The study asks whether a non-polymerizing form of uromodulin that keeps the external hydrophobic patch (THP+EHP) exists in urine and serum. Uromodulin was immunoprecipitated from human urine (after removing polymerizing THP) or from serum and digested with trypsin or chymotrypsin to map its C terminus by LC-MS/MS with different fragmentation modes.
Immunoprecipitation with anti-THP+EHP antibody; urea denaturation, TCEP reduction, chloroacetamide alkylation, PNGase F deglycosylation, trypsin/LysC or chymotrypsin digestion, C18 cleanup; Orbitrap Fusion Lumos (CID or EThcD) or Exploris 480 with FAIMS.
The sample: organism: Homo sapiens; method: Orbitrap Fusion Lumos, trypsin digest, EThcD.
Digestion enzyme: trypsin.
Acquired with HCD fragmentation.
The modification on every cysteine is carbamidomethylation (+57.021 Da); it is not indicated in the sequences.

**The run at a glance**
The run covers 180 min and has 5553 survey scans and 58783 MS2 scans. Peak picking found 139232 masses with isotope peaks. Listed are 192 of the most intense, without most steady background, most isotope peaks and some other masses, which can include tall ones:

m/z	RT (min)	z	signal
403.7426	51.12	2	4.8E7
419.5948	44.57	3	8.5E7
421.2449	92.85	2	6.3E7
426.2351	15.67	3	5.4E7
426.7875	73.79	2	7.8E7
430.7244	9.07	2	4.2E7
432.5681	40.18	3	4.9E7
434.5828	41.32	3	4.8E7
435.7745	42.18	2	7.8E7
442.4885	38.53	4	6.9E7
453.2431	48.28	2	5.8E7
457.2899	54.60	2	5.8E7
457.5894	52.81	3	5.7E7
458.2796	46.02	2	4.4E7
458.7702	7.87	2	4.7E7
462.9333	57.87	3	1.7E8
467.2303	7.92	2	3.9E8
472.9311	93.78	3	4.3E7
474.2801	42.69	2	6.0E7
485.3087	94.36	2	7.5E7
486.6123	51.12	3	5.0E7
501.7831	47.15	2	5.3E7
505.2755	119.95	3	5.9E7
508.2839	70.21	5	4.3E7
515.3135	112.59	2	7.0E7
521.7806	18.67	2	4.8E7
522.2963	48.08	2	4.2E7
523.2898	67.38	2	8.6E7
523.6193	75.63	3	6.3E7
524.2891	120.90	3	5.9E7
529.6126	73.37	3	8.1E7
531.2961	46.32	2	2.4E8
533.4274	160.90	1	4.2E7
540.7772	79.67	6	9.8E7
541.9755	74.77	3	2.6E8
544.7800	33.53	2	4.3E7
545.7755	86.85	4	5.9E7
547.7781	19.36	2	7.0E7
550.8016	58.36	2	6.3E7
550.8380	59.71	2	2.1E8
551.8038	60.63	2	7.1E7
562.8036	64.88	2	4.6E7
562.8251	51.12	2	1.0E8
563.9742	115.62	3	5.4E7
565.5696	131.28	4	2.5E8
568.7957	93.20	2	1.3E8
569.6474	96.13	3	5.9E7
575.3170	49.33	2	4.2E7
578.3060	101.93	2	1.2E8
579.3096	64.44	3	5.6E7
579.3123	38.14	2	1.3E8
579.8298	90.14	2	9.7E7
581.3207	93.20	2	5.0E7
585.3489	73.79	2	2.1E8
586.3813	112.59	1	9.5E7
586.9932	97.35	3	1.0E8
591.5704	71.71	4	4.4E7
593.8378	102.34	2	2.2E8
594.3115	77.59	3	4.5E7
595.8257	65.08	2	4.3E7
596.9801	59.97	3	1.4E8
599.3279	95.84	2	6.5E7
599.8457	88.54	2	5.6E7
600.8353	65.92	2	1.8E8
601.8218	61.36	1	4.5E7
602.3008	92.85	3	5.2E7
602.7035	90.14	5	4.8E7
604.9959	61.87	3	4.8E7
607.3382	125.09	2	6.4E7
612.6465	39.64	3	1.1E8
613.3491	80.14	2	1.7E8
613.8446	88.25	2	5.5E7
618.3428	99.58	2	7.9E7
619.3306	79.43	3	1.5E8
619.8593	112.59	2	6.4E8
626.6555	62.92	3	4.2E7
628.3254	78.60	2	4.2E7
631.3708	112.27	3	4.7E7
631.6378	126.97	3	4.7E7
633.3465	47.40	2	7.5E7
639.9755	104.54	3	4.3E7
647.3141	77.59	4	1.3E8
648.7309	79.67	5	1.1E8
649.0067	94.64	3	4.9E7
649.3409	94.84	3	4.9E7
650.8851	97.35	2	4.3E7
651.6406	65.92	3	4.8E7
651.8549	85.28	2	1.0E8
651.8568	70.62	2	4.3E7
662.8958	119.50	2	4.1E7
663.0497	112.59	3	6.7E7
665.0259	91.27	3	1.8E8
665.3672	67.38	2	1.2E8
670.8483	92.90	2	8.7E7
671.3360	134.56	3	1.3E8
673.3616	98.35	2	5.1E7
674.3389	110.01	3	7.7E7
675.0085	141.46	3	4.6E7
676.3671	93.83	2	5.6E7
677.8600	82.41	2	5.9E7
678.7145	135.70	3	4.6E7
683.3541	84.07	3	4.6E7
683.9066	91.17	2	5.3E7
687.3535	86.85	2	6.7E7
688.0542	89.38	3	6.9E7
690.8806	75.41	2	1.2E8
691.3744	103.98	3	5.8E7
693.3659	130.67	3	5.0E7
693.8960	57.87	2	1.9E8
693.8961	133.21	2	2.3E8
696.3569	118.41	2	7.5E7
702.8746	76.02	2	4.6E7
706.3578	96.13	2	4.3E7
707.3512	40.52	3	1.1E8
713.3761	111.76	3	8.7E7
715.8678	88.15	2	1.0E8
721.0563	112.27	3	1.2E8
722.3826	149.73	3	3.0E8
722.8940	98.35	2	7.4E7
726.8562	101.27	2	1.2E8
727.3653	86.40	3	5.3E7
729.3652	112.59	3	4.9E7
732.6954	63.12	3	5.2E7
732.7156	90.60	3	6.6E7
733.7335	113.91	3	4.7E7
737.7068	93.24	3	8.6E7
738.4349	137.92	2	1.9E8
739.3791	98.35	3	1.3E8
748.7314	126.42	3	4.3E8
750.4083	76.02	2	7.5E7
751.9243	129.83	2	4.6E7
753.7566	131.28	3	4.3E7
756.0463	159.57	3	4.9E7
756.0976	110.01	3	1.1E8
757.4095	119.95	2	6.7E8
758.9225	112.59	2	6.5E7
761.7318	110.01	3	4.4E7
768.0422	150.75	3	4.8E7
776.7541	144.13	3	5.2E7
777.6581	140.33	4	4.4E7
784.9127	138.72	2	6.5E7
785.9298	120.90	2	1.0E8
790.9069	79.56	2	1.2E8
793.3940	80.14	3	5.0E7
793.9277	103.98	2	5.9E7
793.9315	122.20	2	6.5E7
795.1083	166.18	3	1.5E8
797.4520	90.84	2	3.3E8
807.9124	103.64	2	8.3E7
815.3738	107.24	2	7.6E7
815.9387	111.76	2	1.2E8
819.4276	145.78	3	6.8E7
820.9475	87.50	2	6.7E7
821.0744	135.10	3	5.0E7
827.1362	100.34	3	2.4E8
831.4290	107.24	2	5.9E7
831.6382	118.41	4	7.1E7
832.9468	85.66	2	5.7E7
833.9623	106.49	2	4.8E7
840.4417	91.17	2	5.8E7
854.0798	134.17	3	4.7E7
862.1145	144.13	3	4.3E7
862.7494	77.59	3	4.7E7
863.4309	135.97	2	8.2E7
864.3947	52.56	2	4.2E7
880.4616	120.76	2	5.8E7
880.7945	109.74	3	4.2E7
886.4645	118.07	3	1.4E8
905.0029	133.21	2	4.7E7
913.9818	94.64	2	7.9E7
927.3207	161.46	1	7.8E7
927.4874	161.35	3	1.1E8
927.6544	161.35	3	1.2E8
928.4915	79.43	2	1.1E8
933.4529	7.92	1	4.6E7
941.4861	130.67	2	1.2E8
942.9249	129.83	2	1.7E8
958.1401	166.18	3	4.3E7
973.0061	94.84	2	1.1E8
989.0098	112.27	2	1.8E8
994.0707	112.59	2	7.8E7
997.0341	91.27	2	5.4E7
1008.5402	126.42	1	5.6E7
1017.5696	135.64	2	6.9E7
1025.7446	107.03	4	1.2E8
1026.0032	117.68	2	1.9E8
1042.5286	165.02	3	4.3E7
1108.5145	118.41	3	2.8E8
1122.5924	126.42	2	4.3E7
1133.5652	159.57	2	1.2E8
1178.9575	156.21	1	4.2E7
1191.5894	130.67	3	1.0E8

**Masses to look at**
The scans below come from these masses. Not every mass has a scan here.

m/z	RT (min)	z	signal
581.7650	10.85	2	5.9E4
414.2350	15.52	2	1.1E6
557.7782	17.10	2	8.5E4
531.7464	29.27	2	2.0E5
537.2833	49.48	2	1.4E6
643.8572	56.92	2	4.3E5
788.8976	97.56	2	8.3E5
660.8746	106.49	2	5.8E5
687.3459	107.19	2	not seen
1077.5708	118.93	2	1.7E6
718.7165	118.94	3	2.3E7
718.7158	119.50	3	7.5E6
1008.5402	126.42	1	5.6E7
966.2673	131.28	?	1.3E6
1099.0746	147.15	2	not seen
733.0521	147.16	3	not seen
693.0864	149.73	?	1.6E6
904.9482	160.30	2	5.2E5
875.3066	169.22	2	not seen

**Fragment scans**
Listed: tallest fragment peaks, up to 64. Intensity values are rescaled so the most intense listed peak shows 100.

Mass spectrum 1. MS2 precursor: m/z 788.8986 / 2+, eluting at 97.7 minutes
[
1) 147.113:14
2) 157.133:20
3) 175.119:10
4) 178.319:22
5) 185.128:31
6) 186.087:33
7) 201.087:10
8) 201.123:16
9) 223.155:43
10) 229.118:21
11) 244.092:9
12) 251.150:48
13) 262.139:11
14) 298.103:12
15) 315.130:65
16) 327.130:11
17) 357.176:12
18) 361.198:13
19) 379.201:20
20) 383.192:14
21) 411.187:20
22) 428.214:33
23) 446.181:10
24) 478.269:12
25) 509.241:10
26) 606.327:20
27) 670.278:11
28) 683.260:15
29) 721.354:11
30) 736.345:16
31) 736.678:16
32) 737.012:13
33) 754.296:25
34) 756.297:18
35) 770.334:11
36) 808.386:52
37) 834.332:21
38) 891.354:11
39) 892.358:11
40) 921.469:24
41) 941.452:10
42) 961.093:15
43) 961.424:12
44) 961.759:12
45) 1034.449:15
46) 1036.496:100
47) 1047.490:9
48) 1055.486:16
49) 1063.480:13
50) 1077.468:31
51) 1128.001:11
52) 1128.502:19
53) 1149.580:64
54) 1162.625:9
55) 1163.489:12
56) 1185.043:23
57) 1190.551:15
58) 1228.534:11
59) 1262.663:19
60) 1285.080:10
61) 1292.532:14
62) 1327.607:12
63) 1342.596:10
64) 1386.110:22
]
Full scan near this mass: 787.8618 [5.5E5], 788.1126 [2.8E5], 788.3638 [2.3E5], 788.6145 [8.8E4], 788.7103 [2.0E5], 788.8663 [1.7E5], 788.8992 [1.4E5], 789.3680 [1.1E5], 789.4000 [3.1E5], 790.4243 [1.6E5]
Ions assigned: 147.113 (y1+), 186.087 (b2+), 201.123 (internal IS), 229.118 (internal ID), 244.092 (internal NE), 298.103 (b3-NH3+), 315.130 (b3+), 357.176 (internal NEL), 379.201 (y3+), 411.187 (b4-NH3+), 428.214 (b4+), 478.269 (y4+), 606.327 (y6+), 721.354 (y7+), 808.386 (y8+), 921.469 (y9+), 1036.496 (y10+), 1149.580 (y11+), 1262.663 (y12+)
Potential peptides:
1. ANELIDISDGAVTMK (99%)

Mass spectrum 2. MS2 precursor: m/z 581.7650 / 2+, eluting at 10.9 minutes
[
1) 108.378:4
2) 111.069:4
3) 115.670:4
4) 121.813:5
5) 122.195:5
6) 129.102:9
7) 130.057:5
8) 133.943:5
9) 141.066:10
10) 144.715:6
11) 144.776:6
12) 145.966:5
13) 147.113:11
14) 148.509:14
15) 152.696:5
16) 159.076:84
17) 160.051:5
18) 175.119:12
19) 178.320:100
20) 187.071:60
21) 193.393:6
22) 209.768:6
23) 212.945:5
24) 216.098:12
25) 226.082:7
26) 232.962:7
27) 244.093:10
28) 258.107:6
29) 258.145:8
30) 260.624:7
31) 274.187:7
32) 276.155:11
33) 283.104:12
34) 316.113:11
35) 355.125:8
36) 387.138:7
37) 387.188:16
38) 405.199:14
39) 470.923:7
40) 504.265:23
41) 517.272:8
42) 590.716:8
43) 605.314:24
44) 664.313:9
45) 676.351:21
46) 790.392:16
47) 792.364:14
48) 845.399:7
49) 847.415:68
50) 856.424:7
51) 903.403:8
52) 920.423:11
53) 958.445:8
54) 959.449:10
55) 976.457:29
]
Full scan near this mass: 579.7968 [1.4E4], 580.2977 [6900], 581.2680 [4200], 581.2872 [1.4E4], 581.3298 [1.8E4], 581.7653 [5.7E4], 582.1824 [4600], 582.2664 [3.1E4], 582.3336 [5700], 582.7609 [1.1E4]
Ions assigned: 129.102 (y1-H2O+), 147.113 (y1+), 159.076 (a2+), 187.071 (b2+), 258.107 (internal AEG), 258.145 (y2-H2O+), 276.155 (y2+), 316.113 (b3+), 355.125 (b4-H2O+), 387.188 (y3-H2O+), 405.199 (y3+), 504.265 (y4+), 605.314 (y5+), 676.351 (y6+), 790.392 (y7+), 847.415 (y8+), 958.445 (y9-H2O+), 976.457 (y9+)
Potential peptides:
1. DAEGNATVEEK (99%)
Further peaks fit a co-eluting peptide: NEQQM[+15.9949]NEVR, charge 2, m/z 582.26; its peaks: 175.119 (y1+), 244.093 (b2+), 274.187 (y2+), 517.272 (y4+), 664.313 (y5+), 792.364 (y6+), 920.423 (y7+)

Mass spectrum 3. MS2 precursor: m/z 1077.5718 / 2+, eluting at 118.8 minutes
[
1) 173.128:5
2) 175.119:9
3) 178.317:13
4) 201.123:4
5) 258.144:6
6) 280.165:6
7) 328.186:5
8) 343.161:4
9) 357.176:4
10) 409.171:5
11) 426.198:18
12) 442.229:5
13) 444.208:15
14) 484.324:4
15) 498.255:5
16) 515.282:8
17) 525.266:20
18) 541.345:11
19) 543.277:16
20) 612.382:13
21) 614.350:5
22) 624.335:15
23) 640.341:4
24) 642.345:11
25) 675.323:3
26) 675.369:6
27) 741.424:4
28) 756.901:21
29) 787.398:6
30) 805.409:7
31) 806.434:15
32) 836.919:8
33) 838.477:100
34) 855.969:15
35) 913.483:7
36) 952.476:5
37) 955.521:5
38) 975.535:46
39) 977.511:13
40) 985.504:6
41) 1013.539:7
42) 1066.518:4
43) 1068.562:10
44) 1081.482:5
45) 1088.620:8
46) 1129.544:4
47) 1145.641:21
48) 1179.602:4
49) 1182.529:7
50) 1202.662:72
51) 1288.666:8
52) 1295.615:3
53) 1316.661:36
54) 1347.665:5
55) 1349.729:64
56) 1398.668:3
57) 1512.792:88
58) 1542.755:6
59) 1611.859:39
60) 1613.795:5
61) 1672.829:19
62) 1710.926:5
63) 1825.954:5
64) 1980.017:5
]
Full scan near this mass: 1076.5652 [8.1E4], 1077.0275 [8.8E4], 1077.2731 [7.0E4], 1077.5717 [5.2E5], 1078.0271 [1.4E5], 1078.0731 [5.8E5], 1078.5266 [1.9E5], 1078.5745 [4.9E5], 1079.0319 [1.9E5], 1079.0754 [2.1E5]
Ions assigned: 173.128 (a2+), 175.119 (y1+), 201.123 (b2+), 258.144 (b3+), 343.161 (internal GADV), 357.176 (internal LGAD), 426.198 (b5-H2O+), 444.208 (b5+), 484.324 (y4+), 515.282 (a6+), 525.266 (b6-H2O+), 541.345 (y5+), 543.277 (b6+), 612.382 (y6+), 614.350 (a7+), 624.335 (b7-H2O+), 642.345 (b7+), 675.369 (y13++), 741.424 (y7+), 756.901 (y14++), 787.398 (b8-H2O+), 805.409 (b8+), 806.434 (y15++), 838.477 (y8+), 855.969 (y16++), 913.483 (y17++), 952.476 (b9+), 975.535 (y9+), 977.511 (y19++), 1066.518 (b11+), 1068.562 (p-H2O++), 1088.620 (y10+), 1145.641 (y11+), 1179.602 (b12+), 1202.662 (y12+), 1288.666 (a13+), 1316.661 (b13+), 1349.729 (y13+), 1512.792 (y14+), 1542.755 (b15+), 1611.859 (y15+), 1613.795 (b16+), 1710.926 (y16+), 1825.954 (y17+), 1980.017 (b20+)
Potential peptides:
1. SLGADVVYFGGLHPEAGPLVR (50%)
2. SIGADVVYFGGLHPEAGPLVR (50%)

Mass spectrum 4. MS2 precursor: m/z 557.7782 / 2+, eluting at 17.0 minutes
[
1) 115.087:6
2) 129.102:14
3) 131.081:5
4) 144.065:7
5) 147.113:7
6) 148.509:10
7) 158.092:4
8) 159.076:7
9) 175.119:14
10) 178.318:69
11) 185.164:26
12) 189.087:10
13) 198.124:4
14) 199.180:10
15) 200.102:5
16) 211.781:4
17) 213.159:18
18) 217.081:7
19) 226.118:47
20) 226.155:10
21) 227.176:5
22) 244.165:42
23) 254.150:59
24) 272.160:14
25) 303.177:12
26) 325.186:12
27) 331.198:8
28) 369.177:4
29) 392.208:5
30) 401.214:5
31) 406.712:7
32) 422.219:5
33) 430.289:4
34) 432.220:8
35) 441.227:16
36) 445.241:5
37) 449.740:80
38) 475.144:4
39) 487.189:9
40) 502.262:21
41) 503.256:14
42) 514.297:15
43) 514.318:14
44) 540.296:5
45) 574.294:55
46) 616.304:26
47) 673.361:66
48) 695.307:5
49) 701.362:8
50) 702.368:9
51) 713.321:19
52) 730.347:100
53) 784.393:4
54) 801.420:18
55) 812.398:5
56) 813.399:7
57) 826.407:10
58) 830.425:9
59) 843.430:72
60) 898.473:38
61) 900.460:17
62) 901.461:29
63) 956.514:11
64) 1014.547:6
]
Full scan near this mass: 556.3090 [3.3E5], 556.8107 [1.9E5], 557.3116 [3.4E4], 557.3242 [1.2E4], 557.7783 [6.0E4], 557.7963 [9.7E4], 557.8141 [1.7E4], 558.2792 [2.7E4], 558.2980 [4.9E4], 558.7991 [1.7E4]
Ions assigned: 158.092 (y1-NH3+), 175.119 (y1+), 189.087 (a2+), 217.081 (b2+), 303.177 (y2+), 325.186 (internal PQV), 392.208 (y7-H2O++), 401.214 (y7++), 432.220 (y3+), 441.227 (y8-NH3++), 449.740 (y8++), 503.256 (y4+), 574.294 (y5+), 673.361 (y6+), 784.393 (y7-NH3+), 801.420 (y7+), 898.473 (y8+)
Potential peptides:
1. DTPQVAAEQR (99%)

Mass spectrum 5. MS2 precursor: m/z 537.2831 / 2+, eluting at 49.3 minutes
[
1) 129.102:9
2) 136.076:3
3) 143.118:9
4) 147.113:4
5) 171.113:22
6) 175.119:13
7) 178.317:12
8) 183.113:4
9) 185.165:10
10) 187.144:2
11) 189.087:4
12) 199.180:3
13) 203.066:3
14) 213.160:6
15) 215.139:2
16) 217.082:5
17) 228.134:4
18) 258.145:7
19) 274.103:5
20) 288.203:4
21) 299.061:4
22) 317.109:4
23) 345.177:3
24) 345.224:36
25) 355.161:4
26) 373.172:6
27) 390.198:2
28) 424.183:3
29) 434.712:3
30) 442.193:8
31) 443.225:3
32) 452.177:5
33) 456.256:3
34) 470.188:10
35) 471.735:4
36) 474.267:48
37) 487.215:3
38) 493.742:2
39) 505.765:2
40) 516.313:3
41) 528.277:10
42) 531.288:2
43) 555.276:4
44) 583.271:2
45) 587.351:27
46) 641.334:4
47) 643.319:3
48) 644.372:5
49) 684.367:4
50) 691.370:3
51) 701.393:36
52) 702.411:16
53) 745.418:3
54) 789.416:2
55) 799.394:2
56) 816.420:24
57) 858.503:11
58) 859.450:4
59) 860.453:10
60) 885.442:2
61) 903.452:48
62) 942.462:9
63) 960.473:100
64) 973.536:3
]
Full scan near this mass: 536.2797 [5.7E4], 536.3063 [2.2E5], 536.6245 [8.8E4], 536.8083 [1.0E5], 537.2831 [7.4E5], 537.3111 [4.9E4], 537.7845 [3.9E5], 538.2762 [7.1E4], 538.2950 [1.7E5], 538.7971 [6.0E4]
Ions assigned: 143.118 (a2+), 171.113 (b2+), 175.119 (y1+), 203.066 (internal SD), 228.134 (internal NL), 258.145 (b3+), 288.203 (y2+), 317.109 (internal SDN), 345.177 (a4+), 345.224 (y3+), 355.161 (b4-H2O+), 373.172 (b4+), 443.225 (y8-H2O++), 456.256 (y4-H2O+), 470.188 (b5-NH3+), 471.735 (y9-H2O++), 474.267 (y4+), 487.215 (b5+), 528.277 (p-H2O++), 583.271 (b6-NH3+), 587.351 (y5+), 684.367 (y6-NH3+), 701.393 (y6+), 799.394 (y7-NH3+), 816.420 (y7+), 885.442 (y8-H2O+), 903.452 (y8+), 942.462 (y9-H2O+), 960.473 (y9+)
Potential peptides:
1. LGSDNLEGLR (99%)

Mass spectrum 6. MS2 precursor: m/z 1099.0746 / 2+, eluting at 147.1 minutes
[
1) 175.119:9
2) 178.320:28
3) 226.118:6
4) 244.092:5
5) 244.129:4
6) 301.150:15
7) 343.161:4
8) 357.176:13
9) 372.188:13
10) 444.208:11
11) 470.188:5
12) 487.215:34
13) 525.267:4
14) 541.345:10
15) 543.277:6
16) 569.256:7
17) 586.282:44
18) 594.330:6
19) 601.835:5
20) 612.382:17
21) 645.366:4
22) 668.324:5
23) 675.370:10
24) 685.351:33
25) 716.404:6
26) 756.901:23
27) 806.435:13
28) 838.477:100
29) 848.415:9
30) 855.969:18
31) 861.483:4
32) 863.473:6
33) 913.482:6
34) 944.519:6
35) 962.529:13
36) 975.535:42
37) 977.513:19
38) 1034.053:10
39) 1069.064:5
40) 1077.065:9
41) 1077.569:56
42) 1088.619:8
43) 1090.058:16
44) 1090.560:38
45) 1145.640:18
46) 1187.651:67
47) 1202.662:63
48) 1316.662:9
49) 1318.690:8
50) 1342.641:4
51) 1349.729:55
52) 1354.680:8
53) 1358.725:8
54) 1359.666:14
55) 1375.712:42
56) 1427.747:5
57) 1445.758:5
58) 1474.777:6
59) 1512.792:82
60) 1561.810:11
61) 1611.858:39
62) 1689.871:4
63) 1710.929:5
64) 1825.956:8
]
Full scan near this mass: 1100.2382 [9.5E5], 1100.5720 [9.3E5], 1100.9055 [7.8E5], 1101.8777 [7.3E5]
Ions assigned: 175.119 (y1+), 226.118 (b2-H2O+), 244.092 (internal GAD), 244.129 (b2+), 301.150 (b3+), 343.161 (internal GADV), 357.176 (internal LGAD), 372.188 (b4+), 487.215 (b5+), 541.345 (y5+), 586.282 (b6+), 601.835 (y12++), 612.382 (y6+), 675.370 (y13++), 685.351 (b7+), 756.901 (y14++), 806.435 (y15++), 838.477 (y8+), 848.415 (b8+), 855.969 (y16++), 913.482 (y17++), 975.535 (y9+), 977.513 (y19++), 1034.053 (y20++), 1088.619 (y10+), 1090.058 (p-H2O++), 1090.560 (p-NH3++), 1145.640 (y11+), 1202.662 (y12+), 1349.729 (y13+), 1359.666 (b13+), 1512.792 (y14+), 1611.858 (y15+), 1710.929 (y16+), 1825.956 (y17+)
Potential peptides:
1. [+43.0058]-SLGADVVYFGGLHPEAGPLVR (40%)
2. [+43.0058]-SIGADVVYFGGLHPEAGPLVR (40%)

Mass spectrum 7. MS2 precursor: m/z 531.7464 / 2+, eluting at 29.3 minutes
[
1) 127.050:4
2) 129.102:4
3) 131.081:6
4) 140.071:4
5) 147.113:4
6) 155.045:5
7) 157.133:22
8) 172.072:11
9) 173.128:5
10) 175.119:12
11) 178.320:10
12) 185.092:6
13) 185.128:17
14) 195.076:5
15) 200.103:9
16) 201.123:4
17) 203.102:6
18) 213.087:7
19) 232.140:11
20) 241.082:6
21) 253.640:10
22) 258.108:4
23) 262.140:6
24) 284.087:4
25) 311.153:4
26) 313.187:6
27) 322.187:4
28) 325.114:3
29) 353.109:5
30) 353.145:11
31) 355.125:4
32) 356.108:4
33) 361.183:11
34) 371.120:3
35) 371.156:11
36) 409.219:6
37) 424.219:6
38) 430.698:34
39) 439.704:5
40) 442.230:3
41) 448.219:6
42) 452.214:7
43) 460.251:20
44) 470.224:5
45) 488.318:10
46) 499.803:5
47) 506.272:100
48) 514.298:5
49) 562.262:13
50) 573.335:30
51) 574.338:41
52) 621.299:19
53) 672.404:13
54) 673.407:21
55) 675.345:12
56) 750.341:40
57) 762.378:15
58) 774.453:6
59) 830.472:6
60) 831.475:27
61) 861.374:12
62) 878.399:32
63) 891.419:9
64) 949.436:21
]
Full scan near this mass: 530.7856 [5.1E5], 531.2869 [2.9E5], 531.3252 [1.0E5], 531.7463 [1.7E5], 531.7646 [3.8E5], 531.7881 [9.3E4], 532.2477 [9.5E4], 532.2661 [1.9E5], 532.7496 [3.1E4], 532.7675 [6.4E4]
Ions assigned: 129.102 (y1-H2O+), 147.113 (y1+), 155.045 (b2-NH3+), 172.072 (b2+), 262.140 (y2+), 284.087 (b3-NH3+), 371.120 (b4-NH3+), 448.219 (y3+), 562.262 (y4+), 675.345 (y5+), 762.378 (y6+), 891.419 (y7+)
Potential peptides:
1. GNESINWDK (90%)
Further peaks fit a co-eluting peptide: LAQEDPSFR, charge 2, m/z 531.76; its peaks: 175.119 (y1+), 185.128 (b2+), 313.187 (b3+), 322.187 (y2+), 409.219 (y3+), 442.230 (b4+), 506.272 (y4+), 621.299 (y5+), 750.341 (y6+), 878.399 (y7+), 949.436 (y8+)

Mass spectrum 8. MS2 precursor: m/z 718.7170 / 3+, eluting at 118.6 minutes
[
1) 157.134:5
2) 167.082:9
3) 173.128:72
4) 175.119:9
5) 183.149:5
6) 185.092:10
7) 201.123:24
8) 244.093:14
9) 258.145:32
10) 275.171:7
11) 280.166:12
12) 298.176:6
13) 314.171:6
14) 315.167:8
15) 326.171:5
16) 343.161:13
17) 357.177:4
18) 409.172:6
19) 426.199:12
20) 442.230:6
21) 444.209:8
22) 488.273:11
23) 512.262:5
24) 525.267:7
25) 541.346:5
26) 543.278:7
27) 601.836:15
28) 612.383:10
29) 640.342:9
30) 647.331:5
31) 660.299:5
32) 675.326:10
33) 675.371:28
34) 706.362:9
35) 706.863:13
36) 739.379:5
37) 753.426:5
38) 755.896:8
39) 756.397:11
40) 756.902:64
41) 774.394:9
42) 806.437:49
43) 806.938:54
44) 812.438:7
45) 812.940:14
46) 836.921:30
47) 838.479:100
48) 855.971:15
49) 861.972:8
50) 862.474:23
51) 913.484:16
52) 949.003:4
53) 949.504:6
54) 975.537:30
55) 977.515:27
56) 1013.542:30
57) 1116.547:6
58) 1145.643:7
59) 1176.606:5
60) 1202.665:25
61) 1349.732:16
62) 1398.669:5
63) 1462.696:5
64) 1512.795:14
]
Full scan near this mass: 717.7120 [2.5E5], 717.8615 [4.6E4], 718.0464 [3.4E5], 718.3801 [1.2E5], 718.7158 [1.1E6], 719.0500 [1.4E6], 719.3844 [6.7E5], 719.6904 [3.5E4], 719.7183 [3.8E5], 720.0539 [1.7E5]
Ions assigned: 173.128 (a2+), 175.119 (y1+), 201.123 (b2+), 244.093 (internal GAD), 258.145 (b3+), 314.171 (internal DVV), 343.161 (internal GADV), 357.177 (internal LGAD), 426.199 (b5-H2O+), 444.209 (b5+), 488.273 (y9++), 525.267 (b6-H2O+), 541.346 (y5+), 543.278 (b6+), 601.836 (y12++), 612.383 (y6+), 675.371 (y13++), 756.902 (y14++), 806.437 (y15++), 806.938 (y15++ iso1), 838.479 (y8+), 855.971 (y16++), 913.484 (y17++), 949.003 (y18++), 949.504 (y18++ iso1), 975.537 (y9+), 977.515 (y19++), 1145.643 (y11+), 1202.665 (y12+), 1349.732 (y13+), 1512.795 (y14+)
Potential peptides:
1. SLGADVVYFGGLHPEAGPLVR (50%)
2. SIGADVVYFGGLHPEAGPLVR (50%)

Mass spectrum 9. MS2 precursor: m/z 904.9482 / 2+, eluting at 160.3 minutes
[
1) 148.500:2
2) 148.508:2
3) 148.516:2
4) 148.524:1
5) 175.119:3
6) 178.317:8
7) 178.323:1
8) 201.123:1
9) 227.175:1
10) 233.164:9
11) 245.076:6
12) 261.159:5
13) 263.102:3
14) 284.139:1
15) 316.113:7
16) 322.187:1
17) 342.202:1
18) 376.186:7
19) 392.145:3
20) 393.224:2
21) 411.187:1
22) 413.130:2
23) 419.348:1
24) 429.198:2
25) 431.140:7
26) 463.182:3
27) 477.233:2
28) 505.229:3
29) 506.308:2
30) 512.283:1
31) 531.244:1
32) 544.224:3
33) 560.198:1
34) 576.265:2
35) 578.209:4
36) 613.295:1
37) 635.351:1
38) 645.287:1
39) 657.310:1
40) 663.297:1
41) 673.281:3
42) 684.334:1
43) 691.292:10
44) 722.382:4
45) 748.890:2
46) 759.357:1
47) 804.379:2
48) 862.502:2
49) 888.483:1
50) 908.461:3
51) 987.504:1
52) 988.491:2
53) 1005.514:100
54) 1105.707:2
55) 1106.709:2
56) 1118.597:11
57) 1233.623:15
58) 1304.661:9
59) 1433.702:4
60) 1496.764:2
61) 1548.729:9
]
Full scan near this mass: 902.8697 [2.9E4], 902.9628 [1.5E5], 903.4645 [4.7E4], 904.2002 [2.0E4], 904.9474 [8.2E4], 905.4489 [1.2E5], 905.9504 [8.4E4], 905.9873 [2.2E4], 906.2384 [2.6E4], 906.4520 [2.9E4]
Ions assigned: 175.119 (y1+), 233.164 (a2+), 245.076 (internal DE), 261.159 (b2+), 263.102 (internal FD), 284.139 (internal PW), 316.113 (internal DEA), 322.187 (y2+), 376.186 (b3+), 392.145 (internal FDE), 393.224 (y3+), 429.198 (internal EADI), 431.140 (internal DEAD), 463.182 (internal FDEA), 477.233 (a4+), 505.229 (b4+), 506.308 (y4+), 576.265 (b5+), 613.295 (internal PWSEL), 635.351 (y5+), 663.297 (a6+), 673.281 (b6-H2O+), 684.334 (internal PWSELA), 691.292 (b6+), 722.382 (y6+), 804.379 (b7+), 908.461 (y7+), 987.504 (y8-H2O+), 988.491 (y8-NH3+), 1005.514 (y8+), 1118.597 (y9+), 1233.623 (y10+), 1304.661 (y11+), 1433.702 (y12+), 1548.729 (y13+)
Potential peptides:
1. LFDEADIPWSELAFR (99%)

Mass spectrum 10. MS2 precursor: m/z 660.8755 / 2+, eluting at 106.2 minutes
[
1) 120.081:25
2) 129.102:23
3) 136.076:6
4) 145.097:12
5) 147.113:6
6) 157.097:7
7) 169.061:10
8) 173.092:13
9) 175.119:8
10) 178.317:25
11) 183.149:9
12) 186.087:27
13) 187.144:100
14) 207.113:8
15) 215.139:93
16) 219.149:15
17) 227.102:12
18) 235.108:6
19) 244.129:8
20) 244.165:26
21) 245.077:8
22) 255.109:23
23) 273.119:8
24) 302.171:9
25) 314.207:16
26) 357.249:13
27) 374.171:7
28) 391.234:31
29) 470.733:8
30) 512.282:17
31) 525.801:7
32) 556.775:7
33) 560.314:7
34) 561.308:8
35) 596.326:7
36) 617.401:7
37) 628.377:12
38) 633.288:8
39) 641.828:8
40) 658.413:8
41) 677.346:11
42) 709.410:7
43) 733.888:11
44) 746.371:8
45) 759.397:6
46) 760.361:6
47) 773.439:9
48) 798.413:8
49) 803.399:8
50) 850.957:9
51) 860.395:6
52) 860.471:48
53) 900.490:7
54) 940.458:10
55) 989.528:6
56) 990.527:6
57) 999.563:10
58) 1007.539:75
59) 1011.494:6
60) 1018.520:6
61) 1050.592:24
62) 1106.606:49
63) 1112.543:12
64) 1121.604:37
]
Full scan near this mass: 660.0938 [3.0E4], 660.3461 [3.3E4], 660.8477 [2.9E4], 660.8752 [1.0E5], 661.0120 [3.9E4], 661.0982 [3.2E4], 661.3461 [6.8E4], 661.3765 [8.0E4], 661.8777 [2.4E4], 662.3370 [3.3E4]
Ions assigned: 120.081 (Imm-F), 129.102 (y1-H2O+), 147.113 (y1+), 187.144 (a2+), 207.113 (internal FS-CO), 215.139 (b2+), 235.108 (internal FS), 244.165 (y2+), 302.171 (internal SLT), 314.207 (b3+), 357.249 (y3+), 658.413 (y6+), 773.439 (y7+), 860.471 (y8+), 989.528 (y9-H2O+), 990.527 (y9-H2O+ iso1), 1007.539 (y9+), 1106.606 (y10+)
Potential peptides:
1. TLVFSDSLTLPK (99%)
Further peaks fit a co-eluting peptide: GVDELLAAVTAHQDGASVAR, charge 3, m/z 660.68; its peaks: 157.097 (b2+), 175.119 (y1+), 560.314 (y6+), 803.399 (y8+), 940.458 (y9+), 1011.494 (y10+), 1112.543 (y11+)

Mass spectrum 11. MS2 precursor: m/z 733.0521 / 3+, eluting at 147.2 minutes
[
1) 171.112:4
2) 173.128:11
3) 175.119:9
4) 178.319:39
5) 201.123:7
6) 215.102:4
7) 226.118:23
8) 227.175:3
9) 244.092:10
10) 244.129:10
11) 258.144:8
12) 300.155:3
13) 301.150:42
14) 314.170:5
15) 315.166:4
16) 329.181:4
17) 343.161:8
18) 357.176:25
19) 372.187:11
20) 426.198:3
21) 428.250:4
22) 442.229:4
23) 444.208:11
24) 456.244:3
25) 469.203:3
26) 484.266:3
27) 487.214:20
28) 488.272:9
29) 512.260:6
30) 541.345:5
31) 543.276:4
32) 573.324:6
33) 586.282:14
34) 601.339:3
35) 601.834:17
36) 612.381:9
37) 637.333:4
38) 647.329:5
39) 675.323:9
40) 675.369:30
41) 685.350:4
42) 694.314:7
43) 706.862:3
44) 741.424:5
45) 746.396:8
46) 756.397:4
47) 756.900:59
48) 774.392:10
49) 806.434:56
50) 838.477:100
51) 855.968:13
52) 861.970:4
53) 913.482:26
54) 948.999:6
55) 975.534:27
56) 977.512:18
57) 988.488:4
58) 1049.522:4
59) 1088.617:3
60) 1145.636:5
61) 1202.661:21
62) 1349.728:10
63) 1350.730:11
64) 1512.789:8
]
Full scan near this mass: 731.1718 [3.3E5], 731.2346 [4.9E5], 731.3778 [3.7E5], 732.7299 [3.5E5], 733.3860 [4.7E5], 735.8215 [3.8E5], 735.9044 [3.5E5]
Ions assigned: 171.112 (internal LG), 175.119 (y1+), 215.102 (internal DV), 226.118 (b2-H2O+), 244.092 (internal GAD), 244.129 (b2+), 301.150 (b3+), 314.170 (internal DVV), 343.161 (internal GADV), 357.176 (internal LGAD), 372.187 (b4+), 469.203 (b5-H2O+), 487.214 (b5+), 488.272 (y9++), 541.345 (y5+), 573.324 (y11++), 586.282 (b6+), 601.834 (y12++), 612.381 (y6+), 675.369 (y13++), 685.350 (b7+), 741.424 (y7+), 756.900 (y14++), 806.434 (y15++), 838.477 (y8+), 855.968 (y16++), 913.482 (y17++), 948.999 (y18++), 975.534 (y9+), 977.512 (y19++), 1088.617 (y10+), 1145.636 (y11+), 1202.661 (y12+), 1349.728 (y13+), 1350.730 (y13+ iso1), 1512.789 (y14+)
Potential peptides:
1. [+43.0058]-SLGADVVYFGGLHPEAGPLVR (45%)
2. [+43.0058]-SIGADVVYFGGLHPEAGPLVR (45%)

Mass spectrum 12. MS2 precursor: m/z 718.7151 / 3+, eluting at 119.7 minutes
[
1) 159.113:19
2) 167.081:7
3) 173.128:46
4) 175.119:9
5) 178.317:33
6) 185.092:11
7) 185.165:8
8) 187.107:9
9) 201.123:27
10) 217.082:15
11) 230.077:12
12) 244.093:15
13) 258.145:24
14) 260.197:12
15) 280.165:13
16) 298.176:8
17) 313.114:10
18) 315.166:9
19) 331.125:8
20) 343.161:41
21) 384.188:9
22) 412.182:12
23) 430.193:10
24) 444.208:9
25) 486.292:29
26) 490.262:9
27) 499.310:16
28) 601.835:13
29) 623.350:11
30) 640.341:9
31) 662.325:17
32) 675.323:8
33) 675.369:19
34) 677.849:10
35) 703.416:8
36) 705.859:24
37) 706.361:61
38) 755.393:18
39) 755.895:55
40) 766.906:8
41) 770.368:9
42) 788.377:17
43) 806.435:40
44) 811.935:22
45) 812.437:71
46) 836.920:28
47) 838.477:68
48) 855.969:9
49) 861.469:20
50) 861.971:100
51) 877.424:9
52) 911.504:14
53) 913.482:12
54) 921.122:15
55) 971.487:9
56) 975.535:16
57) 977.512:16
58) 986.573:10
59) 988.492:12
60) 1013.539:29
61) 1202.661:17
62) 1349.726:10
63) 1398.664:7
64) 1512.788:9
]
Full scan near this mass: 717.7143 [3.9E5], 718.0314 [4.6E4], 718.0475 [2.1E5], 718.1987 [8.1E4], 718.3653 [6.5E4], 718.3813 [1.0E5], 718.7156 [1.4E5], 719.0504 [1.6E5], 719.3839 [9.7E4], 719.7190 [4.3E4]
Ions assigned: 173.128 (a2+), 175.119 (y1+), 201.123 (b2+), 244.093 (internal GAD), 258.145 (b3+), 343.161 (internal GADV), 444.208 (b5+), 601.835 (y12++), 675.369 (y13++), 806.435 (y15++), 838.477 (y8+), 855.969 (y16++), 913.482 (y17++), 975.535 (y9+), 977.512 (y19++), 1202.661 (y12+), 1349.726 (y13+), 1512.788 (y14+)
Potential peptides:
1. SLGADVVYFGGLHPEAGPLVR (50%)
2. SIGADVVYFGGLHPEAGPLVR (50%)

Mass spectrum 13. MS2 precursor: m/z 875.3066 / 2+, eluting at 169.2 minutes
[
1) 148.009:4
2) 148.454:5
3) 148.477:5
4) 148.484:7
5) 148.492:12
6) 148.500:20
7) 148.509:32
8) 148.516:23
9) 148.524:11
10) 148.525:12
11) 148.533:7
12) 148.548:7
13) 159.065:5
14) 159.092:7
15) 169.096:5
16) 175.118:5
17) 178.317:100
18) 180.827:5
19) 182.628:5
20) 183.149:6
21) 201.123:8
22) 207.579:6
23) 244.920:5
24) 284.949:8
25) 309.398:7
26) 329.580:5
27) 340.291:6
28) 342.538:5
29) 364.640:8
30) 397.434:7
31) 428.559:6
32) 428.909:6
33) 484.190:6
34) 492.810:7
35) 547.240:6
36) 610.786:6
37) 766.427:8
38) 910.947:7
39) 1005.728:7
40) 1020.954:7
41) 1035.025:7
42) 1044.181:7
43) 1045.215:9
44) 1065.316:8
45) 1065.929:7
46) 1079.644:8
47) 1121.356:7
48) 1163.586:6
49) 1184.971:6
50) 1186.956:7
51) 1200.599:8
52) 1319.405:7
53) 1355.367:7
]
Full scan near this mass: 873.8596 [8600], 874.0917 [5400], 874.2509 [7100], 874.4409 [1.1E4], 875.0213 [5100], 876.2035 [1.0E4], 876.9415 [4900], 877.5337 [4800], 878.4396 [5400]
Ions assigned: nothing assigned
Potential peptides: no confident match

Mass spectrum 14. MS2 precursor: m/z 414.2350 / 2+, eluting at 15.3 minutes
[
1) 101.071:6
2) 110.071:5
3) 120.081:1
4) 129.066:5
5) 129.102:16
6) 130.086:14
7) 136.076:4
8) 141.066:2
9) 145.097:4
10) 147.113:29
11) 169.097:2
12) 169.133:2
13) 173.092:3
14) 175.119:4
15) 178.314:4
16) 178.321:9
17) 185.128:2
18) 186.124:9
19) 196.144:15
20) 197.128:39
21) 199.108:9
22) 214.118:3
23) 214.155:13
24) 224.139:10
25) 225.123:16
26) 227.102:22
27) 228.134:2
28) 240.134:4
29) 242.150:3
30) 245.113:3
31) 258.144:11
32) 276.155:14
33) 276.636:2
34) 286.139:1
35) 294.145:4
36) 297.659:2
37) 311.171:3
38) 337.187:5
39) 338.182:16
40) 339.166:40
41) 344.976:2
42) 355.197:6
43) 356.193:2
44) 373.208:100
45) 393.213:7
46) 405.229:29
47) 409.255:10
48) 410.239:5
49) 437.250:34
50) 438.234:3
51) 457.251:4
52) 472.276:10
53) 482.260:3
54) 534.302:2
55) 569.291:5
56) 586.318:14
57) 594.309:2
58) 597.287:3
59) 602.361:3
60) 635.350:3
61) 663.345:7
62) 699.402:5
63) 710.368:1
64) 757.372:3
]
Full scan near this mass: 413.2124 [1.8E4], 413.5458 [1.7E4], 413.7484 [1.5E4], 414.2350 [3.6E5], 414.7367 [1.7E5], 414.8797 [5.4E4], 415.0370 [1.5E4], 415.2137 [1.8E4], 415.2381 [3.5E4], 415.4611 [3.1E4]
Ions assigned: 101.071 (a1+), 129.102 (y1-H2O+), 130.086 (y1-NH3+), 147.113 (y1+), 169.133 (internal VP-CO), 186.124 (internal NV-CO), 197.128 (internal VP), 199.108 (internal PE-CO), 214.118 (internal NV), 214.155 (a2+), 224.139 (b2-H2O+), 225.123 (b2-NH3+), 227.102 (internal PE), 228.134 (internal LN), 242.150 (b2+), 258.144 (y2-H2O+), 276.155 (y2+), 311.171 (internal NVP), 338.182 (b3-H2O+), 339.166 (b3-NH3+), 355.197 (y3-H2O+), 356.193 (b3+), 373.208 (y3+), 405.229 (p-H2O++), 437.250 (b4-H2O+), 438.234 (b4-NH3+), 472.276 (y4+), 534.302 (b5-H2O+), 569.291 (y5-NH3+), 586.318 (y5+), 663.345 (b6-H2O+), 699.402 (y6+)
Potential peptides:
1. QLNVPEK (99%)

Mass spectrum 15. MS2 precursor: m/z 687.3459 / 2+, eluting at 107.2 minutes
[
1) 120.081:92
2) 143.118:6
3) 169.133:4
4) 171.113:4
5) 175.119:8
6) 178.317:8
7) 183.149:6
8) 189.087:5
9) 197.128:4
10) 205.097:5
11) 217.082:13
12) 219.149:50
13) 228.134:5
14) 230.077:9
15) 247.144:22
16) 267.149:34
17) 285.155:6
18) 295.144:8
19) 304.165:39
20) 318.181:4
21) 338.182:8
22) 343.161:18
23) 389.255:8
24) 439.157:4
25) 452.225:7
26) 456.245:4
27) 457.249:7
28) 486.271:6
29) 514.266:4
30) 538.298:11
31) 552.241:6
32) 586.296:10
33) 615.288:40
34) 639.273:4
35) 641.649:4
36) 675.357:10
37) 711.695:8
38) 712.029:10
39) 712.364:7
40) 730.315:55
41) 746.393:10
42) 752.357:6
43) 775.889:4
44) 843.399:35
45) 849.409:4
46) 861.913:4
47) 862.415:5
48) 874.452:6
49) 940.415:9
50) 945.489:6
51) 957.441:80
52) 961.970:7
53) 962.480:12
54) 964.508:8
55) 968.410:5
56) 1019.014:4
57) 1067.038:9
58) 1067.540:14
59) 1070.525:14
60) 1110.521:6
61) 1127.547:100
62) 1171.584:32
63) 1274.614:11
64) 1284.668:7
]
Ions assigned: 120.081 (Imm-F), 143.118 (internal GL-CO), 171.113 (internal GL), 175.119 (y1+), 205.097 (internal FG), 219.149 (a2+), 228.134 (internal LN), 247.144 (b2+), 285.155 (internal GLN), 304.165 (b3+), 318.181 (internal FGL), 338.182 (y2+), 343.161 (internal NLD), 452.225 (y3+), 456.245 (internal LNLD), 514.266 (b5-NH3+), 615.288 (y4+), 730.315 (y5+), 843.399 (y6+), 940.415 (y7-NH3+), 957.441 (y7+), 1070.525 (y8+), 1110.521 (y9-NH3+), 1127.547 (y9+), 1274.614 (y10+)
Potential peptides:
1. VFGLNLDYNYR (99%)
Further peaks fit a co-eluting peptide: FFTDTPLSLGDHELPEAQAHYISR, charge 4, m/z 686.84; its peaks: 295.144 (b2+), 538.298 (y4+), 675.357 (y5+), 746.393 (y6+), 874.452 (y7+), 945.489 (y8+), 1171.584 (y10+), 1284.668 (y11+)

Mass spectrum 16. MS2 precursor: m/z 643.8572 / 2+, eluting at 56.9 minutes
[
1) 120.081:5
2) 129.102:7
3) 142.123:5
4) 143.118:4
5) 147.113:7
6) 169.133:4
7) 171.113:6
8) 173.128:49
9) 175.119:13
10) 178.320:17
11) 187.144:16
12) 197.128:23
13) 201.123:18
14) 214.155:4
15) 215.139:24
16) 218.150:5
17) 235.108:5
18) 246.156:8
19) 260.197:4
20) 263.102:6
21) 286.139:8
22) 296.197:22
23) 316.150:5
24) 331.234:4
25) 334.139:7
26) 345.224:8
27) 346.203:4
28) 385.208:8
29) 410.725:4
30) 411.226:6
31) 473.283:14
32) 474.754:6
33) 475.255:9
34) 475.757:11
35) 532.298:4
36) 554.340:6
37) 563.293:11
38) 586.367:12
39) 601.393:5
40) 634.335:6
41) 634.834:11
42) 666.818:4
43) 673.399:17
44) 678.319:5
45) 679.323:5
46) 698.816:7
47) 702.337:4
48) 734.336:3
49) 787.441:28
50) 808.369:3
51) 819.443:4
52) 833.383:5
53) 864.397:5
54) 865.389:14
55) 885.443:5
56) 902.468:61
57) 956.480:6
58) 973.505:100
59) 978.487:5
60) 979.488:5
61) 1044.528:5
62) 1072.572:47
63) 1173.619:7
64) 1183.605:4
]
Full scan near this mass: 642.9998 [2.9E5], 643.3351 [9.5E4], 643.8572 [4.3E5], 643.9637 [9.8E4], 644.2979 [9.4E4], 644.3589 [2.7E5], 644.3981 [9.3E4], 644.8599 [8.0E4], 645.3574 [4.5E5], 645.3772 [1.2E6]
Ions assigned: 143.118 (internal VA-CO), 171.113 (internal VA), 173.128 (internal TV-CO), 175.119 (y1+), 187.144 (a2+), 197.128 (b2-H2O+), 201.123 (internal TV), 215.139 (b2+), 246.156 (y2+), 286.139 (internal VAD), 296.197 (b3-H2O+), 345.224 (y3+), 473.283 (y4+), 586.367 (y5+), 673.399 (y6+), 787.441 (y7+), 885.443 (y8-NH3+), 902.468 (y8+), 956.480 (y9-NH3+), 973.505 (y9+), 1072.572 (y10+), 1173.619 (y11+)
Potential peptides:
1. LTVADNSLQVAR (99%)

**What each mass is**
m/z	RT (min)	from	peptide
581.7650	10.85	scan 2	DAEGNATVEEK
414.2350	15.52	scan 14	QLNVPEK
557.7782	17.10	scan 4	DTPQVAAEQR
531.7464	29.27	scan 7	GNESINWDK
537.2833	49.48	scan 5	LGSDNLEGLR
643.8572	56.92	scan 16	LTVADNSLQVAR
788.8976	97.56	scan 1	ANELIDISDGAVTMK
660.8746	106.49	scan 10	TLVFSDSLTLPK
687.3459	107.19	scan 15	VFGLNLDYNYR
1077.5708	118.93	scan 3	SLGADVVYFGGLHPEAGPLVR (I or L uncertain)
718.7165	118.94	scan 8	SLGADVVYFGGLHPEAGPLVR (I or L uncertain)
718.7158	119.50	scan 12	SLGADVVYFGGLHPEAGPLVR (I or L uncertain)
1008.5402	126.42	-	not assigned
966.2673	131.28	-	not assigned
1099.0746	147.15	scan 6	[+43.0058]-SLGADVVYFGGLHPEAGPLVR (only a guess)
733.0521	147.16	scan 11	[+43.0058]-SLGADVVYFGGLHPEAGPLVR (I or L uncertain)
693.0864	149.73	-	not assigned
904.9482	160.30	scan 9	LFDEADIPWSELAFR
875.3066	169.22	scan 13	not assigned